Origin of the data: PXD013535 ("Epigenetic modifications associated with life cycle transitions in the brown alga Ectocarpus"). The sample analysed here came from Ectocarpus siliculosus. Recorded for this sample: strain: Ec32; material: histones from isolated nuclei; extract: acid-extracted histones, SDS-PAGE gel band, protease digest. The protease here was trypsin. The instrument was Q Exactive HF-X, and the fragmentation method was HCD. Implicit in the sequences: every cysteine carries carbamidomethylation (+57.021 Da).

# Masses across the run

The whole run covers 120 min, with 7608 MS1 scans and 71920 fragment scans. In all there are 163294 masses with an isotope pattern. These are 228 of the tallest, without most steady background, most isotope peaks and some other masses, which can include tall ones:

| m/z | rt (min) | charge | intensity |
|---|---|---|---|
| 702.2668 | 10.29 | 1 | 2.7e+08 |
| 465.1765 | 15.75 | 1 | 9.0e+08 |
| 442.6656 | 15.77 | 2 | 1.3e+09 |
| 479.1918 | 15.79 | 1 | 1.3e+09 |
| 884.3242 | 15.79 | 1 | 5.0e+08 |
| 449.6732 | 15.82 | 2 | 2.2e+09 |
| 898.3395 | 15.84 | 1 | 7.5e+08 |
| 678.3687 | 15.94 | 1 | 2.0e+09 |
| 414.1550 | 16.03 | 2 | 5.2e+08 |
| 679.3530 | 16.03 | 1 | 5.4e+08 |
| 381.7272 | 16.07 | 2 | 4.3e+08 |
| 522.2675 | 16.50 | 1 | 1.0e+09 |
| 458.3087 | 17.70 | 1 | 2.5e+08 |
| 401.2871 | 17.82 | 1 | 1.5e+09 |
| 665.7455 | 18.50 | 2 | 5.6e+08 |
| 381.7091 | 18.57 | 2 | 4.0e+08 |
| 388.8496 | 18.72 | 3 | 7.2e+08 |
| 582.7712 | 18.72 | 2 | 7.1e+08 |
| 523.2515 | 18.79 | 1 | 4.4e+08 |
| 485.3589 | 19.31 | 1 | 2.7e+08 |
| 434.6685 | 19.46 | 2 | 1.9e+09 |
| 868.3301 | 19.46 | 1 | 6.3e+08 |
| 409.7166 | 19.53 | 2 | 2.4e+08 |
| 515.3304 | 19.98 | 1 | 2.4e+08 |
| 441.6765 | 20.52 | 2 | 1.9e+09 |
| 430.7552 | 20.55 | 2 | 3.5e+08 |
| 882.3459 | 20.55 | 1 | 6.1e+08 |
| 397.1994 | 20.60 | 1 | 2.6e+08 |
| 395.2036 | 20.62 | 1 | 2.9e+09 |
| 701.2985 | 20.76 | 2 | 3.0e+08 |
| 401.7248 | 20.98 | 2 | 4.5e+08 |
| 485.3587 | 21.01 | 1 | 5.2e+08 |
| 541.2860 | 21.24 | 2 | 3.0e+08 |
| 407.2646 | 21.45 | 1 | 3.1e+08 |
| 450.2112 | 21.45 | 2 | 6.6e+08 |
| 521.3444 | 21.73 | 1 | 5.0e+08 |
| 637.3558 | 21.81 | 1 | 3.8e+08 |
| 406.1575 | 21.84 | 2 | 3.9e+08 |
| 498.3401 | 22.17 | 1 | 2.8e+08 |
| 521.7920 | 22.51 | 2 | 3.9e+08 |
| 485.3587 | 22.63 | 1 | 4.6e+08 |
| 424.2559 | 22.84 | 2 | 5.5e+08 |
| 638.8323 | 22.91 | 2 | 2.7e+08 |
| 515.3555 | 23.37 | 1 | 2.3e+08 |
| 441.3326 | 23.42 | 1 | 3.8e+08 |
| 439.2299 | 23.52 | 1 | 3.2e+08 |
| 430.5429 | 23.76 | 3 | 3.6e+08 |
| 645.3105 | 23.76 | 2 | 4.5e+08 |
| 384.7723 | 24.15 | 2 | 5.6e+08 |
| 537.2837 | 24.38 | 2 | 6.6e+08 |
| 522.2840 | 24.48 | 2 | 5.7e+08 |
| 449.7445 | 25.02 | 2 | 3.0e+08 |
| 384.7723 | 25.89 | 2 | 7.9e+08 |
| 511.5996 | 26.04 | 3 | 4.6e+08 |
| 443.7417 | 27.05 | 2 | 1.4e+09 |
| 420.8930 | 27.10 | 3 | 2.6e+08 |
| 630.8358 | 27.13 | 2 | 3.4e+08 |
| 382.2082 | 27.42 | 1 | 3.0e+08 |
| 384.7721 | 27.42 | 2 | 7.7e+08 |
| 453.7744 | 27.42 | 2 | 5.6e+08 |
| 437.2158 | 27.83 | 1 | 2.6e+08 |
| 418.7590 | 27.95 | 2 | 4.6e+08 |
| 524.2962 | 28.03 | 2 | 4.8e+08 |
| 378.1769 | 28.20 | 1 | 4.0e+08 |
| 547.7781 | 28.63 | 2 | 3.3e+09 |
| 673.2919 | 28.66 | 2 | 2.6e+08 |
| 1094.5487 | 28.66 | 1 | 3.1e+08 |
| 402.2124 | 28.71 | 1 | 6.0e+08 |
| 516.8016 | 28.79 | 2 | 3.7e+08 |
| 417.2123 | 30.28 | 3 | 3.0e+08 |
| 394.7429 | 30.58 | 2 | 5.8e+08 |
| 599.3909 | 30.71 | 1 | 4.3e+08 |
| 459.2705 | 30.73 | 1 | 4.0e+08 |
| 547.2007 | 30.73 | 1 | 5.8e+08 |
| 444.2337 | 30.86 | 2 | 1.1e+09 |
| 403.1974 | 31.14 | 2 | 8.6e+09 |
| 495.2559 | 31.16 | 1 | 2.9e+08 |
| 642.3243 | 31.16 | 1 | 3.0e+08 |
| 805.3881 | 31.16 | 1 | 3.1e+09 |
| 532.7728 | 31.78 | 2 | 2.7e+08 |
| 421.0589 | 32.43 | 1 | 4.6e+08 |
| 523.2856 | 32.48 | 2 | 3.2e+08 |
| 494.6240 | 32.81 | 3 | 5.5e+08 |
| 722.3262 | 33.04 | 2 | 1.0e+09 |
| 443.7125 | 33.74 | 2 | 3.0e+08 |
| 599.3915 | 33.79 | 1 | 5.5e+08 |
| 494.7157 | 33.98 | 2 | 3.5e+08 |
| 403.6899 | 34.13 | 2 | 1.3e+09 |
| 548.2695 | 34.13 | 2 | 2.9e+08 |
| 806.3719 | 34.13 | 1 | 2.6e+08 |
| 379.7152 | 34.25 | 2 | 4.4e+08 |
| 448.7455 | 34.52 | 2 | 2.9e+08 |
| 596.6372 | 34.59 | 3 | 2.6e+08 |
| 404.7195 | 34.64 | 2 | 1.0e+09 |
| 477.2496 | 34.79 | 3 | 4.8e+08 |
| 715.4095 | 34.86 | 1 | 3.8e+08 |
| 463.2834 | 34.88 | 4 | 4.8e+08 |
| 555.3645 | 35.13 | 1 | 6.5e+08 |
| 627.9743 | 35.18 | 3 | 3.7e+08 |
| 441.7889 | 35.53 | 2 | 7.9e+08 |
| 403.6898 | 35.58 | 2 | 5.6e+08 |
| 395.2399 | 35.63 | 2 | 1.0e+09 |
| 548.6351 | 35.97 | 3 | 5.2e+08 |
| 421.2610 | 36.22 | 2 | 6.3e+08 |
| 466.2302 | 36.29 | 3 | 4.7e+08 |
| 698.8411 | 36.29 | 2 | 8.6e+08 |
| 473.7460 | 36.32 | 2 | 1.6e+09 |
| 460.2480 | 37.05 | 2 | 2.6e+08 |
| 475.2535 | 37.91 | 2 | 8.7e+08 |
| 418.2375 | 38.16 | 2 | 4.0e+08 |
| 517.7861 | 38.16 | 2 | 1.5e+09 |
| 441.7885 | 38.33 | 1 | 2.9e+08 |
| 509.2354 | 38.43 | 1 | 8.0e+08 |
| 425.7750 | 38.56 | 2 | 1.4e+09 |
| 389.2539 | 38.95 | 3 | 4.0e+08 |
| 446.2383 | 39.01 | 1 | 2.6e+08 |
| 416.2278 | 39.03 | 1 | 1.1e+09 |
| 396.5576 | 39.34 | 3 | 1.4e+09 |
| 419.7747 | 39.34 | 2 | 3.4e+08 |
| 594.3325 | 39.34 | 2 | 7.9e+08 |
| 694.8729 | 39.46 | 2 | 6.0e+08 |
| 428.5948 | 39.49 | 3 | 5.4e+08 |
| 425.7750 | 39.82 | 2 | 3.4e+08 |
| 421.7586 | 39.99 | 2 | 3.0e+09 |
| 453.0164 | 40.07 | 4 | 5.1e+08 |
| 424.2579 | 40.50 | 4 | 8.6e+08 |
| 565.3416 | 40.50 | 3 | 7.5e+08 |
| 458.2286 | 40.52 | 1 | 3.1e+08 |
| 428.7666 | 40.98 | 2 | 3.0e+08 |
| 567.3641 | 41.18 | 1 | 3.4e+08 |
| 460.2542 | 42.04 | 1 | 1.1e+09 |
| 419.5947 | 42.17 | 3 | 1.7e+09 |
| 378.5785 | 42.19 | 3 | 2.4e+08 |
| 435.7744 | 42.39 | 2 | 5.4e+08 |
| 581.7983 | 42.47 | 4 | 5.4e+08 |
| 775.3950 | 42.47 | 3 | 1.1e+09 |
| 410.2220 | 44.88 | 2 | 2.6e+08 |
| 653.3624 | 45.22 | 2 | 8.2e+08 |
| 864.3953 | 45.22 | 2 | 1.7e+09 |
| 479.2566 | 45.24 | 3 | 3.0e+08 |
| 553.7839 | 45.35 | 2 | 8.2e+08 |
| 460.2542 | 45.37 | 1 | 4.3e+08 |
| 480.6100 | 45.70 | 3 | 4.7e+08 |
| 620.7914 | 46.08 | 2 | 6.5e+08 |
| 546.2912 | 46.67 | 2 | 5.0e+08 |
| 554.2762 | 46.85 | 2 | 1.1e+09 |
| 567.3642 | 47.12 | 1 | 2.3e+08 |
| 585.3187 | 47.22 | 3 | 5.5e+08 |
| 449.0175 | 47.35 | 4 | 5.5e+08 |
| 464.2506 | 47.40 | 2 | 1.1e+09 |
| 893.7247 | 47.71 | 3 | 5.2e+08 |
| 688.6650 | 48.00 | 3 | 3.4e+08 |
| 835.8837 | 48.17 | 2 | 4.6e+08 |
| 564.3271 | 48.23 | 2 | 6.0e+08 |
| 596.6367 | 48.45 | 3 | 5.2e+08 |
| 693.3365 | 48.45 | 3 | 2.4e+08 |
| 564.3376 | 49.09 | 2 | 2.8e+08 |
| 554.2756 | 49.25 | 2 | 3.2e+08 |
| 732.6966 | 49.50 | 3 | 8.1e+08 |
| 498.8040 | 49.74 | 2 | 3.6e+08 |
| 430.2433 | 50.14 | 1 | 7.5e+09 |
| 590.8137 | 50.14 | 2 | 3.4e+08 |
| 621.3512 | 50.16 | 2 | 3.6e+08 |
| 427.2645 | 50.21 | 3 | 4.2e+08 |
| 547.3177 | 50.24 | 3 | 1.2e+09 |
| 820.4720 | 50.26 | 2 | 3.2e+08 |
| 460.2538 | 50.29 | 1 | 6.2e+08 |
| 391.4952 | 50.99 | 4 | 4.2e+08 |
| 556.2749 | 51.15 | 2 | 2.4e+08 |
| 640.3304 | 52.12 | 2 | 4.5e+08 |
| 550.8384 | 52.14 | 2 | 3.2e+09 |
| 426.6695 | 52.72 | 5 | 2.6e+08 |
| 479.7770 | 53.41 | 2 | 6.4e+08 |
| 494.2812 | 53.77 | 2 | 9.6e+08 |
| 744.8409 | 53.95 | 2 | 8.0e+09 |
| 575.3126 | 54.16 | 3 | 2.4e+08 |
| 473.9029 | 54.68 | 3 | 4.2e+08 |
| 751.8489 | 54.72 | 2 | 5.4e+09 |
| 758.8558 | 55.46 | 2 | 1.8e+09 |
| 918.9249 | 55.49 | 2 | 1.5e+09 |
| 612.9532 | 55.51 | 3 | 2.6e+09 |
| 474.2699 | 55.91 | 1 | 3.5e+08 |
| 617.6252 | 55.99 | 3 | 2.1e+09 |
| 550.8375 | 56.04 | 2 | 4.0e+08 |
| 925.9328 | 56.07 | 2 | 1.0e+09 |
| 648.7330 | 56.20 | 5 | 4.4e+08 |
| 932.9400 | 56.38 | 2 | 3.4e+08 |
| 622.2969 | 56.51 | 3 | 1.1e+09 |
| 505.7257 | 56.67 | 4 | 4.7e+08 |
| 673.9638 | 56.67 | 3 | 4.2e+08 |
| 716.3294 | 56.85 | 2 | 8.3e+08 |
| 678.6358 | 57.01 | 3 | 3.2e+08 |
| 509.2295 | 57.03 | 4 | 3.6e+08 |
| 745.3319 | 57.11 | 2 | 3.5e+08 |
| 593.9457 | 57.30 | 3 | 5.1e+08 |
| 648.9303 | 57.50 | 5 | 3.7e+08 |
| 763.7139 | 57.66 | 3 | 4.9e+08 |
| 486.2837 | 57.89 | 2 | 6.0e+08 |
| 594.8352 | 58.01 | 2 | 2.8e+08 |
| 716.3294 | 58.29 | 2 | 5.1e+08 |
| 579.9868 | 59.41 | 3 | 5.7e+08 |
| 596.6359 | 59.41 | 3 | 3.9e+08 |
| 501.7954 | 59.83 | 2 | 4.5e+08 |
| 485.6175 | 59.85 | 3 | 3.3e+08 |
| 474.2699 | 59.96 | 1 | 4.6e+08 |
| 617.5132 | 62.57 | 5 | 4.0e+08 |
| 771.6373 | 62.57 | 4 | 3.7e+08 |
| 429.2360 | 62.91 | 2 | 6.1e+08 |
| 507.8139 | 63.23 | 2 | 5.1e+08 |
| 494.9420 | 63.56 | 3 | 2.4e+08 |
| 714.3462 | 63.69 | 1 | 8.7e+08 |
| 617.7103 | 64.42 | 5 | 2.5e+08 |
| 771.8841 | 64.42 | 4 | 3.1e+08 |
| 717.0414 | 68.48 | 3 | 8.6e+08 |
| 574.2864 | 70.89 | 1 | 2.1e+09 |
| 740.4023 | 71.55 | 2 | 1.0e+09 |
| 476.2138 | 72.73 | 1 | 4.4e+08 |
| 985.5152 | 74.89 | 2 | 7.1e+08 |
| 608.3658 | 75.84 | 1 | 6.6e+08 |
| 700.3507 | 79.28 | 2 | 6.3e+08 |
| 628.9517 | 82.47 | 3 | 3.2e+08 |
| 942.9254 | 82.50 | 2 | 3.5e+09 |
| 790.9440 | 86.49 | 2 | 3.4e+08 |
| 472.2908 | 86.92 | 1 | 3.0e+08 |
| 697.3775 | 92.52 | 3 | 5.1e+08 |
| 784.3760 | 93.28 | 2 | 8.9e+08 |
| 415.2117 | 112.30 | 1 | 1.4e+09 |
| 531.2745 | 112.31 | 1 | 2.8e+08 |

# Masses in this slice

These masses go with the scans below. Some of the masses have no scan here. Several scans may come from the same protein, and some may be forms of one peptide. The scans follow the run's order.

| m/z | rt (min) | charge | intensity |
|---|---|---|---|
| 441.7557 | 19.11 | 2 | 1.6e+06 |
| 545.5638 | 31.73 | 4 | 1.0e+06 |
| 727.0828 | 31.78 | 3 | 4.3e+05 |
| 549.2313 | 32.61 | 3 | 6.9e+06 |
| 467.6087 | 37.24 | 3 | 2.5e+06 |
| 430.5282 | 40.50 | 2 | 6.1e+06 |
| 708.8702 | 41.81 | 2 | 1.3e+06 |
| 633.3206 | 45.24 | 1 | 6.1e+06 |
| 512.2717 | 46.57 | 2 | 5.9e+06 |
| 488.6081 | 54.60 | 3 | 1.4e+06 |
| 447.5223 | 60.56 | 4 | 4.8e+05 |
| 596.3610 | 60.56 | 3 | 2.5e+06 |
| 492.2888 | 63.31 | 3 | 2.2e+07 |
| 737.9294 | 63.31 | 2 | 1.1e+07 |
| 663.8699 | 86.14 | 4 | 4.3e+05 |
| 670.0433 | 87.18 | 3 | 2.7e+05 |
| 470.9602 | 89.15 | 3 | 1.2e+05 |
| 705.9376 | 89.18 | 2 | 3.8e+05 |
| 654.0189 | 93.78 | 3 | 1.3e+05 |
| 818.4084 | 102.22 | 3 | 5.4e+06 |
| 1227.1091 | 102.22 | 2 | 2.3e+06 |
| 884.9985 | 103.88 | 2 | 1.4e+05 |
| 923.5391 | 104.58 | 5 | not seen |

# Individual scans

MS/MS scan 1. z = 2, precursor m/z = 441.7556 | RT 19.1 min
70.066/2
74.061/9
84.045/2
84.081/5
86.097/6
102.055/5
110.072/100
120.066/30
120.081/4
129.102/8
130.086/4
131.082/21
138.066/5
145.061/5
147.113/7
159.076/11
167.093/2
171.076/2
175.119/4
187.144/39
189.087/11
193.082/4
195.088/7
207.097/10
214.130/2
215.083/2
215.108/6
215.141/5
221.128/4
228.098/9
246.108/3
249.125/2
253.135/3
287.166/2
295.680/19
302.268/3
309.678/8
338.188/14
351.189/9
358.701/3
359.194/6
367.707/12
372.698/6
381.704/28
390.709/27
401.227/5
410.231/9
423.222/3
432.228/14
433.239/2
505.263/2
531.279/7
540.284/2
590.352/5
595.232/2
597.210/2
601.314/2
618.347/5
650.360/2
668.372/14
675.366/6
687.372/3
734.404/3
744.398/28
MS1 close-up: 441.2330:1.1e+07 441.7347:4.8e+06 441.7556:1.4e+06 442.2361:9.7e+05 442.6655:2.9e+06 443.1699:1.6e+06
Sequence: no confident match

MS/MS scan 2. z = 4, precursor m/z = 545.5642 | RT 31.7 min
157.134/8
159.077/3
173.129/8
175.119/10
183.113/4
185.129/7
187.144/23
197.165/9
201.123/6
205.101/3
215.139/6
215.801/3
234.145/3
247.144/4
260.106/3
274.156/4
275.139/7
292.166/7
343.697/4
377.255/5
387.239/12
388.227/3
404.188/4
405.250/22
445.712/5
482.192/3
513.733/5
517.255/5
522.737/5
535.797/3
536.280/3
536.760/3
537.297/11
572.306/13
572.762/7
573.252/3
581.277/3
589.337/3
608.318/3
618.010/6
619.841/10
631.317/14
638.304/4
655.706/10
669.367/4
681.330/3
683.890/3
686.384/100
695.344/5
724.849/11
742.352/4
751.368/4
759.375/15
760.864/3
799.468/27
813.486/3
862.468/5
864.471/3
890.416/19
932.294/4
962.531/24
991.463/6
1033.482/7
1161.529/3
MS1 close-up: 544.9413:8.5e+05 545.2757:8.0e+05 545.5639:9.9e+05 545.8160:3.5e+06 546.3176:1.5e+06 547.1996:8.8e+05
Sequence: TIIKEEVKPAQEIKPAQEK (very likely, 90%)
Peak identities: {"572.31": "y5", "535.80": "y9^2", "619.84": "y11^2", "862.47": "y15^2", "618.01": "y16^3", "655.71": "y17^3", "215.14": "b2", "813.49": "b7", "683.89": "b12^2", "187.14": "a2"}

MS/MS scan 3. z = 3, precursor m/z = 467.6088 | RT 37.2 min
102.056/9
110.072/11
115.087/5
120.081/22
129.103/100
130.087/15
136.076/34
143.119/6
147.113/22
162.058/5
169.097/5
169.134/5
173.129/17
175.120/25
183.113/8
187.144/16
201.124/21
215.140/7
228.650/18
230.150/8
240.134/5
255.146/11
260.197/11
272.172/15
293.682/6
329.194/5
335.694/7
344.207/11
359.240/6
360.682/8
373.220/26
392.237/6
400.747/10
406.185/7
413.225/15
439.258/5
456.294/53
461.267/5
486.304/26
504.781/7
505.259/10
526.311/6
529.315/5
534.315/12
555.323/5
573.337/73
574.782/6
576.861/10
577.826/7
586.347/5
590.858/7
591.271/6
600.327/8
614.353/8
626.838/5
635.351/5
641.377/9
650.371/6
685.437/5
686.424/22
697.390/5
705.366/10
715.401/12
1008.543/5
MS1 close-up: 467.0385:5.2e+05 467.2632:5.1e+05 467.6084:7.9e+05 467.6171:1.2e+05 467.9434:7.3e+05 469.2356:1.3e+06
Sequence: KEKDITLSLTPR (near certain, 99%)
Peak identities: {"175.12": "y1", "272.17": "y2", "373.22": "y3", "486.30": "y4", "573.34": "y5", "686.42": "y6", "614.35": "b5", "715.40": "b6", "255.15": "y2-NH3", "555.32": "y5-H2O", "240.13": "b2-H2O", "697.39": "b6-H2O", "230.15": "a2", "102.06": "imm E"}

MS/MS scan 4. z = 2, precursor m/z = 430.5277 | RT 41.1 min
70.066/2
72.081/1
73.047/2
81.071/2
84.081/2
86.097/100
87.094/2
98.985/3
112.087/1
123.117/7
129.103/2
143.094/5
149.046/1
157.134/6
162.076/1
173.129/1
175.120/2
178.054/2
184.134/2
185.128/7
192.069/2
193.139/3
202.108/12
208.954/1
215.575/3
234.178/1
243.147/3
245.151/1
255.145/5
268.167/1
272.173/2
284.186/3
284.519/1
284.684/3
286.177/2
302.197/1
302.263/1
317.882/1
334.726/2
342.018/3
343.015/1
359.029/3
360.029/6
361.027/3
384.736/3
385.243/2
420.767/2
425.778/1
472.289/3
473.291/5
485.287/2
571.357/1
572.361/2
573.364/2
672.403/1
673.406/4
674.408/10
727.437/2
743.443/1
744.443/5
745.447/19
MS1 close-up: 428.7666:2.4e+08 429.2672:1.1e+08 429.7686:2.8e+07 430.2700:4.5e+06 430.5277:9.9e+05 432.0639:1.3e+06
Sequence: unidentified

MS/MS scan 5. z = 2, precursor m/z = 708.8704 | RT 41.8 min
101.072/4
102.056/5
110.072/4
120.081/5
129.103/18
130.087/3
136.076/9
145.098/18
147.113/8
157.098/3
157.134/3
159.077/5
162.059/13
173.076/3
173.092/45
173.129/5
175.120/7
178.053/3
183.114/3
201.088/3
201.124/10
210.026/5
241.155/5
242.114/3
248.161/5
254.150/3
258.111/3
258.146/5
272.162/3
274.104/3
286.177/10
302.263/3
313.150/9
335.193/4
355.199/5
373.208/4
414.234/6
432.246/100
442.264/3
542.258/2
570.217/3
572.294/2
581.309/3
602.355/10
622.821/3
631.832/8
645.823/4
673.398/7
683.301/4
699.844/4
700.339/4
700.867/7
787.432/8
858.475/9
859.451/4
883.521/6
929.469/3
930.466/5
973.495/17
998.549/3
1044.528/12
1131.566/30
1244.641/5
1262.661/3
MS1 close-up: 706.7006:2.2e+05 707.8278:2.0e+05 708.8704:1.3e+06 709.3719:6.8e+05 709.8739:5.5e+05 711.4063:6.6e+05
Sequence: TAISADANAGIPSTK (near certain, 99%)
Peak identities: {"147.11": "y1", "248.16": "y2", "335.19": "y3", "432.25": "y4", "602.36": "y6", "787.43": "y8", "858.48": "y9", "973.50": "y10", "1044.53": "y11", "1131.57": "y12", "1244.64": "y13", "173.09": "b2", "286.18": "b3", "373.21": "b4", "129.10": "y1-H2O", "130.09": "y1-NH3", "414.23": "y4-H2O", "355.20": "b4-H2O", "145.10": "a2", "159.08": "int SA", "173.13": "int IS-CO", "183.11": "int IS-H2O", "201.12": "int IS", "254.15": "int AIS-H2O", "258.11": "int ADA", "272.16": "int AIS", "274.10": "int SAD"}

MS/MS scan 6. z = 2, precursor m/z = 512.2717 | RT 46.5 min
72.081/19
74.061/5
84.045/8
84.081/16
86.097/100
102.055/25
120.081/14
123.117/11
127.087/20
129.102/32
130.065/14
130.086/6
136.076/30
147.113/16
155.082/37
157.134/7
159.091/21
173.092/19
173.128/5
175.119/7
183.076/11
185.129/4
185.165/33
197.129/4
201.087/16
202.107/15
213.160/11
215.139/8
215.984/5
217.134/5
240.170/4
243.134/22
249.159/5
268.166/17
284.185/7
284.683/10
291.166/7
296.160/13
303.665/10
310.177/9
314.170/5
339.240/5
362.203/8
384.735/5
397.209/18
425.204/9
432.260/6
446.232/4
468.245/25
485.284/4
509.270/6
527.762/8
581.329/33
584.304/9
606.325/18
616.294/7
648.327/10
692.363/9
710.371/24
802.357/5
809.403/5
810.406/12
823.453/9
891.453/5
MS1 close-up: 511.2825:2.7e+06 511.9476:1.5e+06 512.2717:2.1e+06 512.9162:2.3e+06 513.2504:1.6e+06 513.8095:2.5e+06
Sequence: EALEIASYK (near certain, 99%)
Peak identities: {"147.11": "y1", "310.18": "y2", "397.21": "y3", "468.25": "y4", "581.33": "y5", "291.17": "y5^2", "710.37": "y6", "823.45": "y7", "201.09": "b2", "314.17": "b3", "129.10": "y1-H2O", "130.09": "y1-NH3", "692.36": "y6-H2O", "183.08": "b2-H2O", "296.16": "b3-H2O", "425.20": "b4-H2O", "102.06": "a1", "173.09": "a2", "157.13": "int AL-CO", "185.13": "int AL", "215.14": "int LE-CO", "243.13": "int LE", "84.05": "imm E-H2O", "84.08": "imm K-NH3", "86.10": "imm L/I", "136.08": "imm Y"}
Apparently also in the isolation window: GPLVIYDKSEGISR/3 at m/z 511.95, with b2 155.08, y1 175.12, b3 268.17, y4 432.26, y6 648.33, y8 891.45

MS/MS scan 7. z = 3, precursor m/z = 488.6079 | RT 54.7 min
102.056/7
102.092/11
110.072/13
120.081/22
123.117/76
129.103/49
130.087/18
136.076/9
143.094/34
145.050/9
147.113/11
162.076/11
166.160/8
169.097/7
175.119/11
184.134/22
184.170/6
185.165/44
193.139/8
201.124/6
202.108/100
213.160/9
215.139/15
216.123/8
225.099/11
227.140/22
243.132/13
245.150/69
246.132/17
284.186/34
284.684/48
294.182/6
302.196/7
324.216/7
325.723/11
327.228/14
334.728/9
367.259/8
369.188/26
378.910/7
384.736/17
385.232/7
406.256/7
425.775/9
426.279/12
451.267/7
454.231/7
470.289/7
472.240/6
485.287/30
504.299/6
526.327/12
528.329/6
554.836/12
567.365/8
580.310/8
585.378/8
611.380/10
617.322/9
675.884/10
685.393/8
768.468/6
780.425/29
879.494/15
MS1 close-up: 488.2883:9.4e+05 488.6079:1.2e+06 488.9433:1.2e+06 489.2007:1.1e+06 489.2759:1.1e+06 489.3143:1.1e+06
Sequence: LVEDKVSLEYLR (very likely, 90%)
Peak identities: {"175.12": "y1", "451.27": "y3", "580.31": "y4", "780.43": "y6", "879.49": "y7", "504.30": "y8^2", "213.16": "b2", "617.32": "y10-H2O^2", "185.17": "a2", "102.06": "imm E", "136.08": "imm Y"}

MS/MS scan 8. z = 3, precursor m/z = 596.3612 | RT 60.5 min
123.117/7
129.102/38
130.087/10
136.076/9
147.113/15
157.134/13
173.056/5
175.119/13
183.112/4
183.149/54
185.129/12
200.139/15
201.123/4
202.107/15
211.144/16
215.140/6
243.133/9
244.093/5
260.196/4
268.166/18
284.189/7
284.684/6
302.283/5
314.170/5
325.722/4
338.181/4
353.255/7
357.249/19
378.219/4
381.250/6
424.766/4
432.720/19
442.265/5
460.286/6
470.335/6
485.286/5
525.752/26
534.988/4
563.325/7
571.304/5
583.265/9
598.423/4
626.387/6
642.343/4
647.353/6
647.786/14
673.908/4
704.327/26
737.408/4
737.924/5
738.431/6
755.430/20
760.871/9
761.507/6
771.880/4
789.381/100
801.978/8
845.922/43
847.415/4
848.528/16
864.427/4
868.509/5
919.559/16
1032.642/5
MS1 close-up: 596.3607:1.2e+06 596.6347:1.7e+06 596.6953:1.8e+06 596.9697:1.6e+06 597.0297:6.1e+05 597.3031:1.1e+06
Sequence: LAKEALEIASYKLPIK (near certain, 99%)
Peak identities: {"147.11": "y1", "260.20": "y2", "357.25": "y3", "470.34": "y4", "598.42": "y5", "381.25": "y6^2", "848.53": "y7", "424.77": "y7^2", "919.56": "y8", "460.29": "y8^2", "1032.64": "y9", "737.92": "y13^2", "801.98": "y14^2", "534.99": "y14^3", "185.13": "b2", "442.27": "b4", "626.39": "b6", "755.43": "b7", "378.22": "b7^2", "868.51": "b8", "129.10": "y1-H2O", "130.09": "y1-NH3", "157.13": "a2", "314.17": "int EAL", "136.08": "imm Y", "738.43": "y13^2+i"}

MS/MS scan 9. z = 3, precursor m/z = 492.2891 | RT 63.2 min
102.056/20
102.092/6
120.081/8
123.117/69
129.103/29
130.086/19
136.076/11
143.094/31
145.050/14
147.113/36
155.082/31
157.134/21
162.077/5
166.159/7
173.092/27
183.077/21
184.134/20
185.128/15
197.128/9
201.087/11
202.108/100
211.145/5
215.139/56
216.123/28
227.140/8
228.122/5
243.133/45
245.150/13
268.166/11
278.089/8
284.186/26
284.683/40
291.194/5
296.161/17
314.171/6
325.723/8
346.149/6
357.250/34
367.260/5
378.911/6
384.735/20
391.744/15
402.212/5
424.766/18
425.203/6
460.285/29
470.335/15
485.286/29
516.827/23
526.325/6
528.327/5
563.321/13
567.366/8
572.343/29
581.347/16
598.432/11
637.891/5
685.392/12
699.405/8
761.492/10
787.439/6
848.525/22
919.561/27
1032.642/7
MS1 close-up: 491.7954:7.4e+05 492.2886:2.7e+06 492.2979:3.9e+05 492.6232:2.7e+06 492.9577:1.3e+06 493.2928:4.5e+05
Against scan 8, the neutral mass is about 312.22 Da lighter. Recurring here: scan 8's y3, y4, y5, y7, y7^2, y8, y8^2 and y9. Shifted by that mass: scan 8's b6 to 314.17 (b3 here).
Sequence: EALEIASYKLPIK (near certain, 99%)
Peak identities: {"147.11": "y1", "357.25": "y3", "470.34": "y4", "598.43": "y5", "761.49": "y6", "848.53": "y7", "424.77": "y7^2", "919.56": "y8", "460.29": "y8^2", "1032.64": "y9", "516.83": "y9^2", "581.35": "y10^2", "637.89": "y11^2", "201.09": "b2", "314.17": "b3", "129.10": "y1-H2O", "130.09": "y1-NH3", "572.34": "y10-H2O^2", "183.08": "b2-H2O", "296.16": "b3-H2O", "425.20": "b4-H2O", "102.06": "a1", "173.09": "a2", "136.08": "imm Y"}

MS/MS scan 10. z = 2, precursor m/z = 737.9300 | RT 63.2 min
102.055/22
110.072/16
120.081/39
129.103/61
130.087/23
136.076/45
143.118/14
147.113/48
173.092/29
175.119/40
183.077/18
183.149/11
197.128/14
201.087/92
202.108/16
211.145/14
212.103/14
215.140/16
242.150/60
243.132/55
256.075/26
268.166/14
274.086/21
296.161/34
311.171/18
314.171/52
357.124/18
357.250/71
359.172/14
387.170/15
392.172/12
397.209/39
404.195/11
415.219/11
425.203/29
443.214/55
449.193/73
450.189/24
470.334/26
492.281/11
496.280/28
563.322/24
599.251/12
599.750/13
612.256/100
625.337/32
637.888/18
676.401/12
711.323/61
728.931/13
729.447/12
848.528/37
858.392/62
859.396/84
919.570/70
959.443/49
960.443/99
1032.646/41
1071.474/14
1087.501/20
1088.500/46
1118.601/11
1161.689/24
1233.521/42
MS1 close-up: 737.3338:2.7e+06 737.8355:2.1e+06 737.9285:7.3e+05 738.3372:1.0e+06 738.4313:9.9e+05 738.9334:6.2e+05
Same neutral mass as scan 9, at another charge and at about the same time. The peaks in common include that scan's b3, y1, y3, y4, y7, y8, y9 and y11^2.
Sequence: EALEIASYKLPIK (near certain, 99%)
Peak identities: {"147.11": "y1", "357.25": "y3", "470.33": "y4", "848.53": "y7", "919.57": "y8", "1032.65": "y9", "1161.69": "y10", "637.89": "y11^2", "201.09": "b2", "314.17": "b3", "443.21": "b4", "1118.60": "b10", "129.10": "y1-H2O", "130.09": "y1-NH3", "183.08": "b2-H2O", "296.16": "b3-H2O", "425.20": "b4-H2O", "102.06": "a1", "173.09": "a2", "415.22": "a4", "728.93": "prec-H2O^2", "492.28": "int SYKL", "136.08": "imm Y"}

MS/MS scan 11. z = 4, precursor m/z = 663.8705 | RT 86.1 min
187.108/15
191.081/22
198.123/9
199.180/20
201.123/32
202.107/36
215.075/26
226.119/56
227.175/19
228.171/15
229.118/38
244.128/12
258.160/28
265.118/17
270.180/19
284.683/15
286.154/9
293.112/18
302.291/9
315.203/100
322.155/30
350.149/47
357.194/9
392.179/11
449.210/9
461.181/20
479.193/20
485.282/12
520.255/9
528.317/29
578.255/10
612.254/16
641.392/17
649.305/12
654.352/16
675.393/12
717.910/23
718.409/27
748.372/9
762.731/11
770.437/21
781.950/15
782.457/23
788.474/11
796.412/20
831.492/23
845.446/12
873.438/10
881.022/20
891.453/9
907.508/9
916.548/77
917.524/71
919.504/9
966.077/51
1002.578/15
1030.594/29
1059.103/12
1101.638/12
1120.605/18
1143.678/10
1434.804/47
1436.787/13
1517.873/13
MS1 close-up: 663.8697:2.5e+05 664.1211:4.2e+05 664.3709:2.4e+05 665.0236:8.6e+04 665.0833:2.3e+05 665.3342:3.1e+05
Sequence: GSVEYWVAVVKPGHILFELGGVPAK (near certain, 99%)
Peak identities: {"315.20": "y3", "528.32": "y6", "641.39": "y7", "770.44": "y8", "917.52": "y9", "1030.59": "y10", "1143.68": "y11", "1434.80": "y14", "717.91": "y14^2", "781.95": "y15^2", "831.49": "y16^2", "881.02": "y17^2", "916.55": "y18^2", "966.08": "y19^2", "1059.10": "y20^2", "244.13": "b3", "201.12": "y2-NH3", "226.12": "b3-H2O", "187.11": "int SV", "199.18": "int IL-CO", "227.18": "int IL", "228.17": "int VK", "229.12": "int VE", "258.16": "int WV-CO", "265.12": "int EY-CO", "270.18": "int VAV", "286.15": "int WV", "293.11": "int EY", "322.16": "int YW-CO", "350.15": "int YW", "357.19": "int WVA", "392.18": "int VEY", "461.18": "int EYW-H2O", "479.19": "int EYW", "520.26": "int YWVA", "718.41": "y14^2+i", "782.46": "y15^2+i"}

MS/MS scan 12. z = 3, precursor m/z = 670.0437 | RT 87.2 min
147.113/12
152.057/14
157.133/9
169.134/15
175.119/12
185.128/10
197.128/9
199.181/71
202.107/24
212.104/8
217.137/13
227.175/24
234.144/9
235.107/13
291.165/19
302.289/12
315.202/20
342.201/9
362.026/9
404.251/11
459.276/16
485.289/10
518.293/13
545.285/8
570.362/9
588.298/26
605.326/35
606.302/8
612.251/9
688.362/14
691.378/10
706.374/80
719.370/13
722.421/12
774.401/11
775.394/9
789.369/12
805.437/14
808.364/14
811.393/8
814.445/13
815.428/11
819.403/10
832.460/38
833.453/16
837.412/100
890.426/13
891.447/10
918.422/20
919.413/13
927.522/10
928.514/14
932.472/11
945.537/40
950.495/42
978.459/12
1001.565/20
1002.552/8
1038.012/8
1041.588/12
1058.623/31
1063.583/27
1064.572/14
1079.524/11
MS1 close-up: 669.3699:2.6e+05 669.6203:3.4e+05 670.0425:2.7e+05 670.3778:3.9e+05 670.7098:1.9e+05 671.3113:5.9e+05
Sequence: IIDFKNTILIMTSNLGSK (near certain, 99%)
Peak identities: {"147.11": "y1", "234.14": "y2", "291.17": "y3", "404.25": "y4", "518.29": "y5", "605.33": "y6", "706.37": "y7", "837.41": "y8", "950.50": "y9", "1063.58": "y10", "227.18": "b2", "342.20": "b3", "832.46": "b7", "945.54": "b8", "1058.62": "b9", "588.30": "y6-NH3", "688.36": "y7-H2O", "819.40": "y8-H2O", "814.45": "b7-H2O", "815.43": "b7-NH3", "927.52": "b8-H2O", "928.51": "b8-NH3", "1041.59": "b9-NH3", "199.18": "a2"}

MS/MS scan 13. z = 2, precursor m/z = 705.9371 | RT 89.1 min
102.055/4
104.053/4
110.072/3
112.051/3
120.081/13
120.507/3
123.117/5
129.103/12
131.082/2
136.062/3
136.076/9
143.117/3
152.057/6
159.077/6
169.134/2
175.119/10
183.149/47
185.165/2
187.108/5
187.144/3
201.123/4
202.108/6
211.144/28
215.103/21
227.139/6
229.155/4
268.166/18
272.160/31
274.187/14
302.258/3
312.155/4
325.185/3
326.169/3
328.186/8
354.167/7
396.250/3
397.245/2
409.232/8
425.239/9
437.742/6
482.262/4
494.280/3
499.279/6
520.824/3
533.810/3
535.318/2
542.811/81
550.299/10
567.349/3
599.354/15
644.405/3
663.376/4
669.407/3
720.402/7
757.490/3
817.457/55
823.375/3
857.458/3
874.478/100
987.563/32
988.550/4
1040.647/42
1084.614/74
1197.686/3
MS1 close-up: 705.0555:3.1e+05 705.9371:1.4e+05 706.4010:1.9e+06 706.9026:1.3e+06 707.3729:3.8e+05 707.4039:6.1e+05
Sequence: SALVPSVLALTLAR (very likely, 90%)
Peak identities: {"175.12": "y1", "644.41": "y6", "757.49": "y7", "1040.65": "y10", "520.82": "y10^2", "159.08": "b2", "272.16": "b3", "131.08": "a2"}
Apparently also in the isolation window: VDLPLGPGLFEVR/2 at m/z 706.40, with b2 215.10, y2 274.19, b3 328.19, b4 425.24, y4 550.30, y6 720.40, y7 817.46, y8 874.48, y9 987.56, y10 1084.61

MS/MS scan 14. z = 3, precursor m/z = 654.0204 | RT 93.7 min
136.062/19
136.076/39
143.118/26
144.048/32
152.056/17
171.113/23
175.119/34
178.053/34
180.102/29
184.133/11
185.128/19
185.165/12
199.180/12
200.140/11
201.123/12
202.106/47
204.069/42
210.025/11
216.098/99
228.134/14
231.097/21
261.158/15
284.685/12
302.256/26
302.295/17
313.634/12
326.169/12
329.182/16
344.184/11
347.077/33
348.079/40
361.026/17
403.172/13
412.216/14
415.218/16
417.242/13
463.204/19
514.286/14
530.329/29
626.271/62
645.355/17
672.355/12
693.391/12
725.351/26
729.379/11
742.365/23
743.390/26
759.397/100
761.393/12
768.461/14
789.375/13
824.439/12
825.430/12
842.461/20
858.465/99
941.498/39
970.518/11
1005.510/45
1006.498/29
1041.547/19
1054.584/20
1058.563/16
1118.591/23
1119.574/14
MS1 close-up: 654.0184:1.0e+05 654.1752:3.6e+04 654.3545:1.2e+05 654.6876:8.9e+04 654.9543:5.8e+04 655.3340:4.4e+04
Sequence: TNITEIAVIM(+15.99)VNDLIER (near certain, 99%)
Peak identities: {"175.12": "y1", "417.24": "y3", "530.33": "y4", "645.36": "y5", "759.40": "y6", "858.47": "y7", "1005.51": "y8", "1118.59": "y9", "216.10": "b2", "329.18": "b3", "672.36": "b6", "743.39": "b7", "842.46": "b8", "742.37": "y6-NH3", "941.50": "y8-CH4SO", "1054.58": "y9-CH4SO", "412.22": "b4-H2O", "825.43": "b8-NH3", "326.17": "int ITE-H2O", "344.18": "int ITE", "415.22": "int TEIA"}

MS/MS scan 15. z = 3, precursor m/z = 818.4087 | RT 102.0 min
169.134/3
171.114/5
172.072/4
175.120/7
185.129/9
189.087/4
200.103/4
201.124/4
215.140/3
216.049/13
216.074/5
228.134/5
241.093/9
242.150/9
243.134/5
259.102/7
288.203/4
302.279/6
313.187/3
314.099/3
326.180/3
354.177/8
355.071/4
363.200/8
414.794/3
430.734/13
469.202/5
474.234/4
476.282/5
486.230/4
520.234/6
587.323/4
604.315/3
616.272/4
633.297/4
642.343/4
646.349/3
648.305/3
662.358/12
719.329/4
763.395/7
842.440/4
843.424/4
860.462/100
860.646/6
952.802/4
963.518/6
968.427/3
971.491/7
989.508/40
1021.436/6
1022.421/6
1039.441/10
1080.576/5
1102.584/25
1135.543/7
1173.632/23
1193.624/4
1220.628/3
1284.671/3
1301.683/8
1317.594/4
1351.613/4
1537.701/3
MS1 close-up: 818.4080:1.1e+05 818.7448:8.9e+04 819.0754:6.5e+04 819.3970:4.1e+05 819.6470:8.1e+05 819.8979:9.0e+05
Sequence: GNSINFGDYALQALEPTWLTSR (near certain, 99%)
Peak identities: {"175.12": "y1", "363.20": "y3", "476.28": "y4", "662.36": "y5", "763.40": "y6", "860.46": "y7", "430.73": "y7^2", "989.51": "y8", "1102.58": "y9", "1173.63": "y10", "587.32": "y10^2", "1301.68": "y11", "172.07": "b2", "259.10": "b3", "486.23": "b5", "633.30": "b6", "968.43": "b9", "1039.44": "b10", "1351.61": "b13", "842.44": "y7-H2O", "843.42": "y7-NH3", "971.49": "y8-H2O", "1284.67": "y11-NH3", "642.34": "y11-H2O^2", "241.09": "b3-H2O", "354.18": "b4-H2O", "469.20": "b5-NH3", "616.27": "b6-NH3", "1021.44": "b10-H2O", "1022.42": "b10-NH3", "185.13": "int AL", "189.09": "int TS", "200.10": "int QA", "201.12": "int SI", "215.14": "int LT", "228.13": "int IN", "242.15": "int LQ", "243.13": "int LE", "313.19": "int ALQ"}

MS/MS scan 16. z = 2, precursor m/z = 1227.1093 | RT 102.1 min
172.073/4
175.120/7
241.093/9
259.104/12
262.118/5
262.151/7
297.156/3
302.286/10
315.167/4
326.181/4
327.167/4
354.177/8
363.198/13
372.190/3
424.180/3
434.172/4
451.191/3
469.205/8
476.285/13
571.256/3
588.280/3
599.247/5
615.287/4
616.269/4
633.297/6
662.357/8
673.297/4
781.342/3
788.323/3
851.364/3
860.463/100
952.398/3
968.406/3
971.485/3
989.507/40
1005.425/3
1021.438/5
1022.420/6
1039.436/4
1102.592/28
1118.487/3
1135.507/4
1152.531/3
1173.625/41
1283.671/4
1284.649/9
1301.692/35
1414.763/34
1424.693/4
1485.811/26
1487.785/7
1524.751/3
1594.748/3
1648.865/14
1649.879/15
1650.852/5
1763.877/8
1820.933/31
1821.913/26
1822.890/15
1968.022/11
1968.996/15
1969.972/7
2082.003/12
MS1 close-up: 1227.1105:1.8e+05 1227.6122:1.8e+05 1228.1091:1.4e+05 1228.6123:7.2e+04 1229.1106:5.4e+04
The same neutral mass as scan 15, at another charge and at about the same time. The peaks in common include that scan's y3, y4, y5, y7, y8, y9, y10 and y11.
Sequence: GNSINFGDYALQALEPTWLTSR (near certain, 99%)
Peak identities: {"175.12": "y1", "262.15": "y2", "363.20": "y3", "476.29": "y4", "662.36": "y5", "860.46": "y7", "989.51": "y8", "1102.59": "y9", "1173.63": "y10", "1301.69": "y11", "1414.76": "y12", "1485.81": "y13", "1648.87": "y14", "1763.88": "y15", "1820.93": "y16", "1968.02": "y17", "2082.00": "y18", "172.07": "b2", "259.10": "b3", "372.19": "b4", "633.30": "b6", "968.41": "b9", "1039.44": "b10", "1152.53": "b11", "971.49": "y8-H2O", "1283.67": "y11-H2O", "1284.65": "y11-NH3", "241.09": "b3-H2O", "354.18": "b4-H2O", "469.21": "b5-NH3", "615.29": "b6-H2O", "616.27": "b6-NH3", "673.30": "b7-NH3", "788.32": "b8-NH3", "1021.44": "b10-H2O", "1022.42": "b10-NH3", "1135.51": "b11-NH3", "262.12": "int NF", "297.16": "int NSI-H2O", "315.17": "int NSI", "1649.88": "y14+i"}

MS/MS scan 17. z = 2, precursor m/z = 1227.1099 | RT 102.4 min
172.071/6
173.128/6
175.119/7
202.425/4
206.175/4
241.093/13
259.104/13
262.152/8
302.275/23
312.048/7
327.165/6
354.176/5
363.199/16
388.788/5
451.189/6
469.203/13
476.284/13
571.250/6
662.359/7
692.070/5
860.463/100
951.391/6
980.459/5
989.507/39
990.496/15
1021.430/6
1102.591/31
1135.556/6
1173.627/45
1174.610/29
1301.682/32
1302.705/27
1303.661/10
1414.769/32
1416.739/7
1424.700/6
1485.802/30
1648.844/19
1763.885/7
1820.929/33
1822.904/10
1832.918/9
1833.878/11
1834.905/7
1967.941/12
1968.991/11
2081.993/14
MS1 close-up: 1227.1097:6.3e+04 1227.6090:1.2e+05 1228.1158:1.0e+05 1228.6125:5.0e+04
Same neutral mass as scan 15, in a different charge state and at about the same time. Recurring here: scan 15's y3, y4, y5, y7, y8, y9, y10 and y11.
Sequence: GNSINFGDYALQALEPTWLTSR (near certain, 99%)
Peak identities: {"175.12": "y1", "262.15": "y2", "363.20": "y3", "476.28": "y4", "662.36": "y5", "860.46": "y7", "989.51": "y8", "1102.59": "y9", "1173.63": "y10", "1301.68": "y11", "1414.77": "y12", "1485.80": "y13", "1763.89": "y15", "1820.93": "y16", "172.07": "b2", "259.10": "b3", "241.09": "b3-H2O", "354.18": "b4-H2O", "469.20": "b5-NH3", "951.39": "b9-NH3", "1021.43": "b10-H2O"}

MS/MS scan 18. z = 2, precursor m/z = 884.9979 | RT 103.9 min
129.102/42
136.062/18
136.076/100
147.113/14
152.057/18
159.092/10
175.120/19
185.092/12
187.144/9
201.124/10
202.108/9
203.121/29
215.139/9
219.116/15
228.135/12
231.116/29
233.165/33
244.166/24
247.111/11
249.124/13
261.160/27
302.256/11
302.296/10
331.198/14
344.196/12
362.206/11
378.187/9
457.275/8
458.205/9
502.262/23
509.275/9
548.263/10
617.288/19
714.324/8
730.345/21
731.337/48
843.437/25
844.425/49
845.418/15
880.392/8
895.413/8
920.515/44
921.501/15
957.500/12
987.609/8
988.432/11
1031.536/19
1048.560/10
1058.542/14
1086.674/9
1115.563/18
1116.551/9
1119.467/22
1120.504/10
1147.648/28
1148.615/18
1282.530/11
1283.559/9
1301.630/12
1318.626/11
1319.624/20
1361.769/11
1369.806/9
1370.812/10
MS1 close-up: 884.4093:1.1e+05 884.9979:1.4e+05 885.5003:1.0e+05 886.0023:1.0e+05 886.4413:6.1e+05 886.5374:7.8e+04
Sequence: FIFTLVQPFLTSVEK (near certain, 99%)
Peak identities: {"147.11": "y1", "920.52": "y8", "1048.56": "y9", "1147.65": "y10", "1361.77": "y12", "261.16": "b2", "509.28": "b4", "129.10": "y1-H2O", "1031.54": "y9-NH3", "233.17": "a2"}

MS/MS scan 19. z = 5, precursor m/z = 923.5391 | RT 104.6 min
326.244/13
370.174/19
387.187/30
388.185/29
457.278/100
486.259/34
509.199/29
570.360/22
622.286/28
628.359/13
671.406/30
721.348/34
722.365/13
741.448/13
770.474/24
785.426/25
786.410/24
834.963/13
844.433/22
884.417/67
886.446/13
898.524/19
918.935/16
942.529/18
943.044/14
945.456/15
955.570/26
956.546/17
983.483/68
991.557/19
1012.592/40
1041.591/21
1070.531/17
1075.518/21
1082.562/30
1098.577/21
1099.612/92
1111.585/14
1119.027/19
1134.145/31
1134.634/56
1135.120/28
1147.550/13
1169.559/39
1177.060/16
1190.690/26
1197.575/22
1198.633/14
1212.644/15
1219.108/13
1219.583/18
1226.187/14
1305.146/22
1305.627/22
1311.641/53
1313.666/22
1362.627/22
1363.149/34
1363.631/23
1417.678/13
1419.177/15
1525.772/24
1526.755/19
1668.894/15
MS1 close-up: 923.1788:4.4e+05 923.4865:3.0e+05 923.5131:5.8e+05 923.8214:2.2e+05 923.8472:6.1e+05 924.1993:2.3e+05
Sequence: no confident match

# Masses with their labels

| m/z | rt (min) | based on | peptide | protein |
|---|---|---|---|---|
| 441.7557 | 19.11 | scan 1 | unlabelled | - |
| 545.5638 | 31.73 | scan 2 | TIIKEEVKPAQEIKPAQEK | clpC |
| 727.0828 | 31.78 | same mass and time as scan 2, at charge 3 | TIIKEEVKPAQEIKPAQEK | clpC |
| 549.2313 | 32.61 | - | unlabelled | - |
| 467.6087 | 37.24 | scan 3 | KEKDITLSLTPR | clpC |
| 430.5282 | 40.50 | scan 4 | unlabelled | - |
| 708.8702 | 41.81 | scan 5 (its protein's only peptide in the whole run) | TAISADANAGIPSTK | IGP-DH (rests on one peptide) |
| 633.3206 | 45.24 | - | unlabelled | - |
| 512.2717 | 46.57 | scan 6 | EALEIASYK | rpl16 |
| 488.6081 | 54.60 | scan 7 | LVEDKVSLEYLR | clpC |
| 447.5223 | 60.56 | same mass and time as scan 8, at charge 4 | LAKEALEIASYKLPIK | rpl16 |
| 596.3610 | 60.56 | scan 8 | LAKEALEIASYKLPIK | rpl16 |
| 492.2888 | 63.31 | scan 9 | EALEIASYKLPIK | rpl16 |
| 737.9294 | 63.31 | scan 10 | EALEIASYKLPIK | rpl16 |
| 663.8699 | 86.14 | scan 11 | GSVEYWVAVVKPGHILFELGGVPAK | rpl16 |
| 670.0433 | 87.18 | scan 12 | IIDFKNTILIMTSNLGSK | clpC |
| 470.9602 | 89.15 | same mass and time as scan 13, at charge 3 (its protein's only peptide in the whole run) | SALVPSVLALTLAR | Uncharacterized protein (D8LNC6) (rests on one peptide) |
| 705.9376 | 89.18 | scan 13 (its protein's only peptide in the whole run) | SALVPSVLALTLAR | Uncharacterized protein (D8LNC6) (rests on one peptide) |
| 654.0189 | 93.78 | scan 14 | TNITEIAVIM(+15.99)VNDLIER | clpC |
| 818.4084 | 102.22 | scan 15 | GNSINFGDYALQALEPTWLTSR | rpl16 |
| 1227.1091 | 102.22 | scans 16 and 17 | GNSINFGDYALQALEPTWLTSR | rpl16 |
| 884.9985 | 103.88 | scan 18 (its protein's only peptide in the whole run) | FIFTLVQPFLTSVEK | Oxidoreductase (D7FQ66) (rests on one peptide) |
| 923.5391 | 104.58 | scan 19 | unlabelled | - |

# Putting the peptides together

- Scans 2, 3, 7, 12 and 14: 5 peptides of ATP-dependent Clp protease ATP-binding subunit clpA homolog (clpC, D1J7B8). These scans cover residues 675-692, 753-769, 772-783, 809-820 and 849-867 of its 903 residues.
- Scans 6, 8, 9, 10, 11, 15, 16 and 17: 5 peptides of Large ribosomal subunit protein uL16c (rpl16, D1J745). These scans cover residues 24-45 and 88-128 of its 134 residues.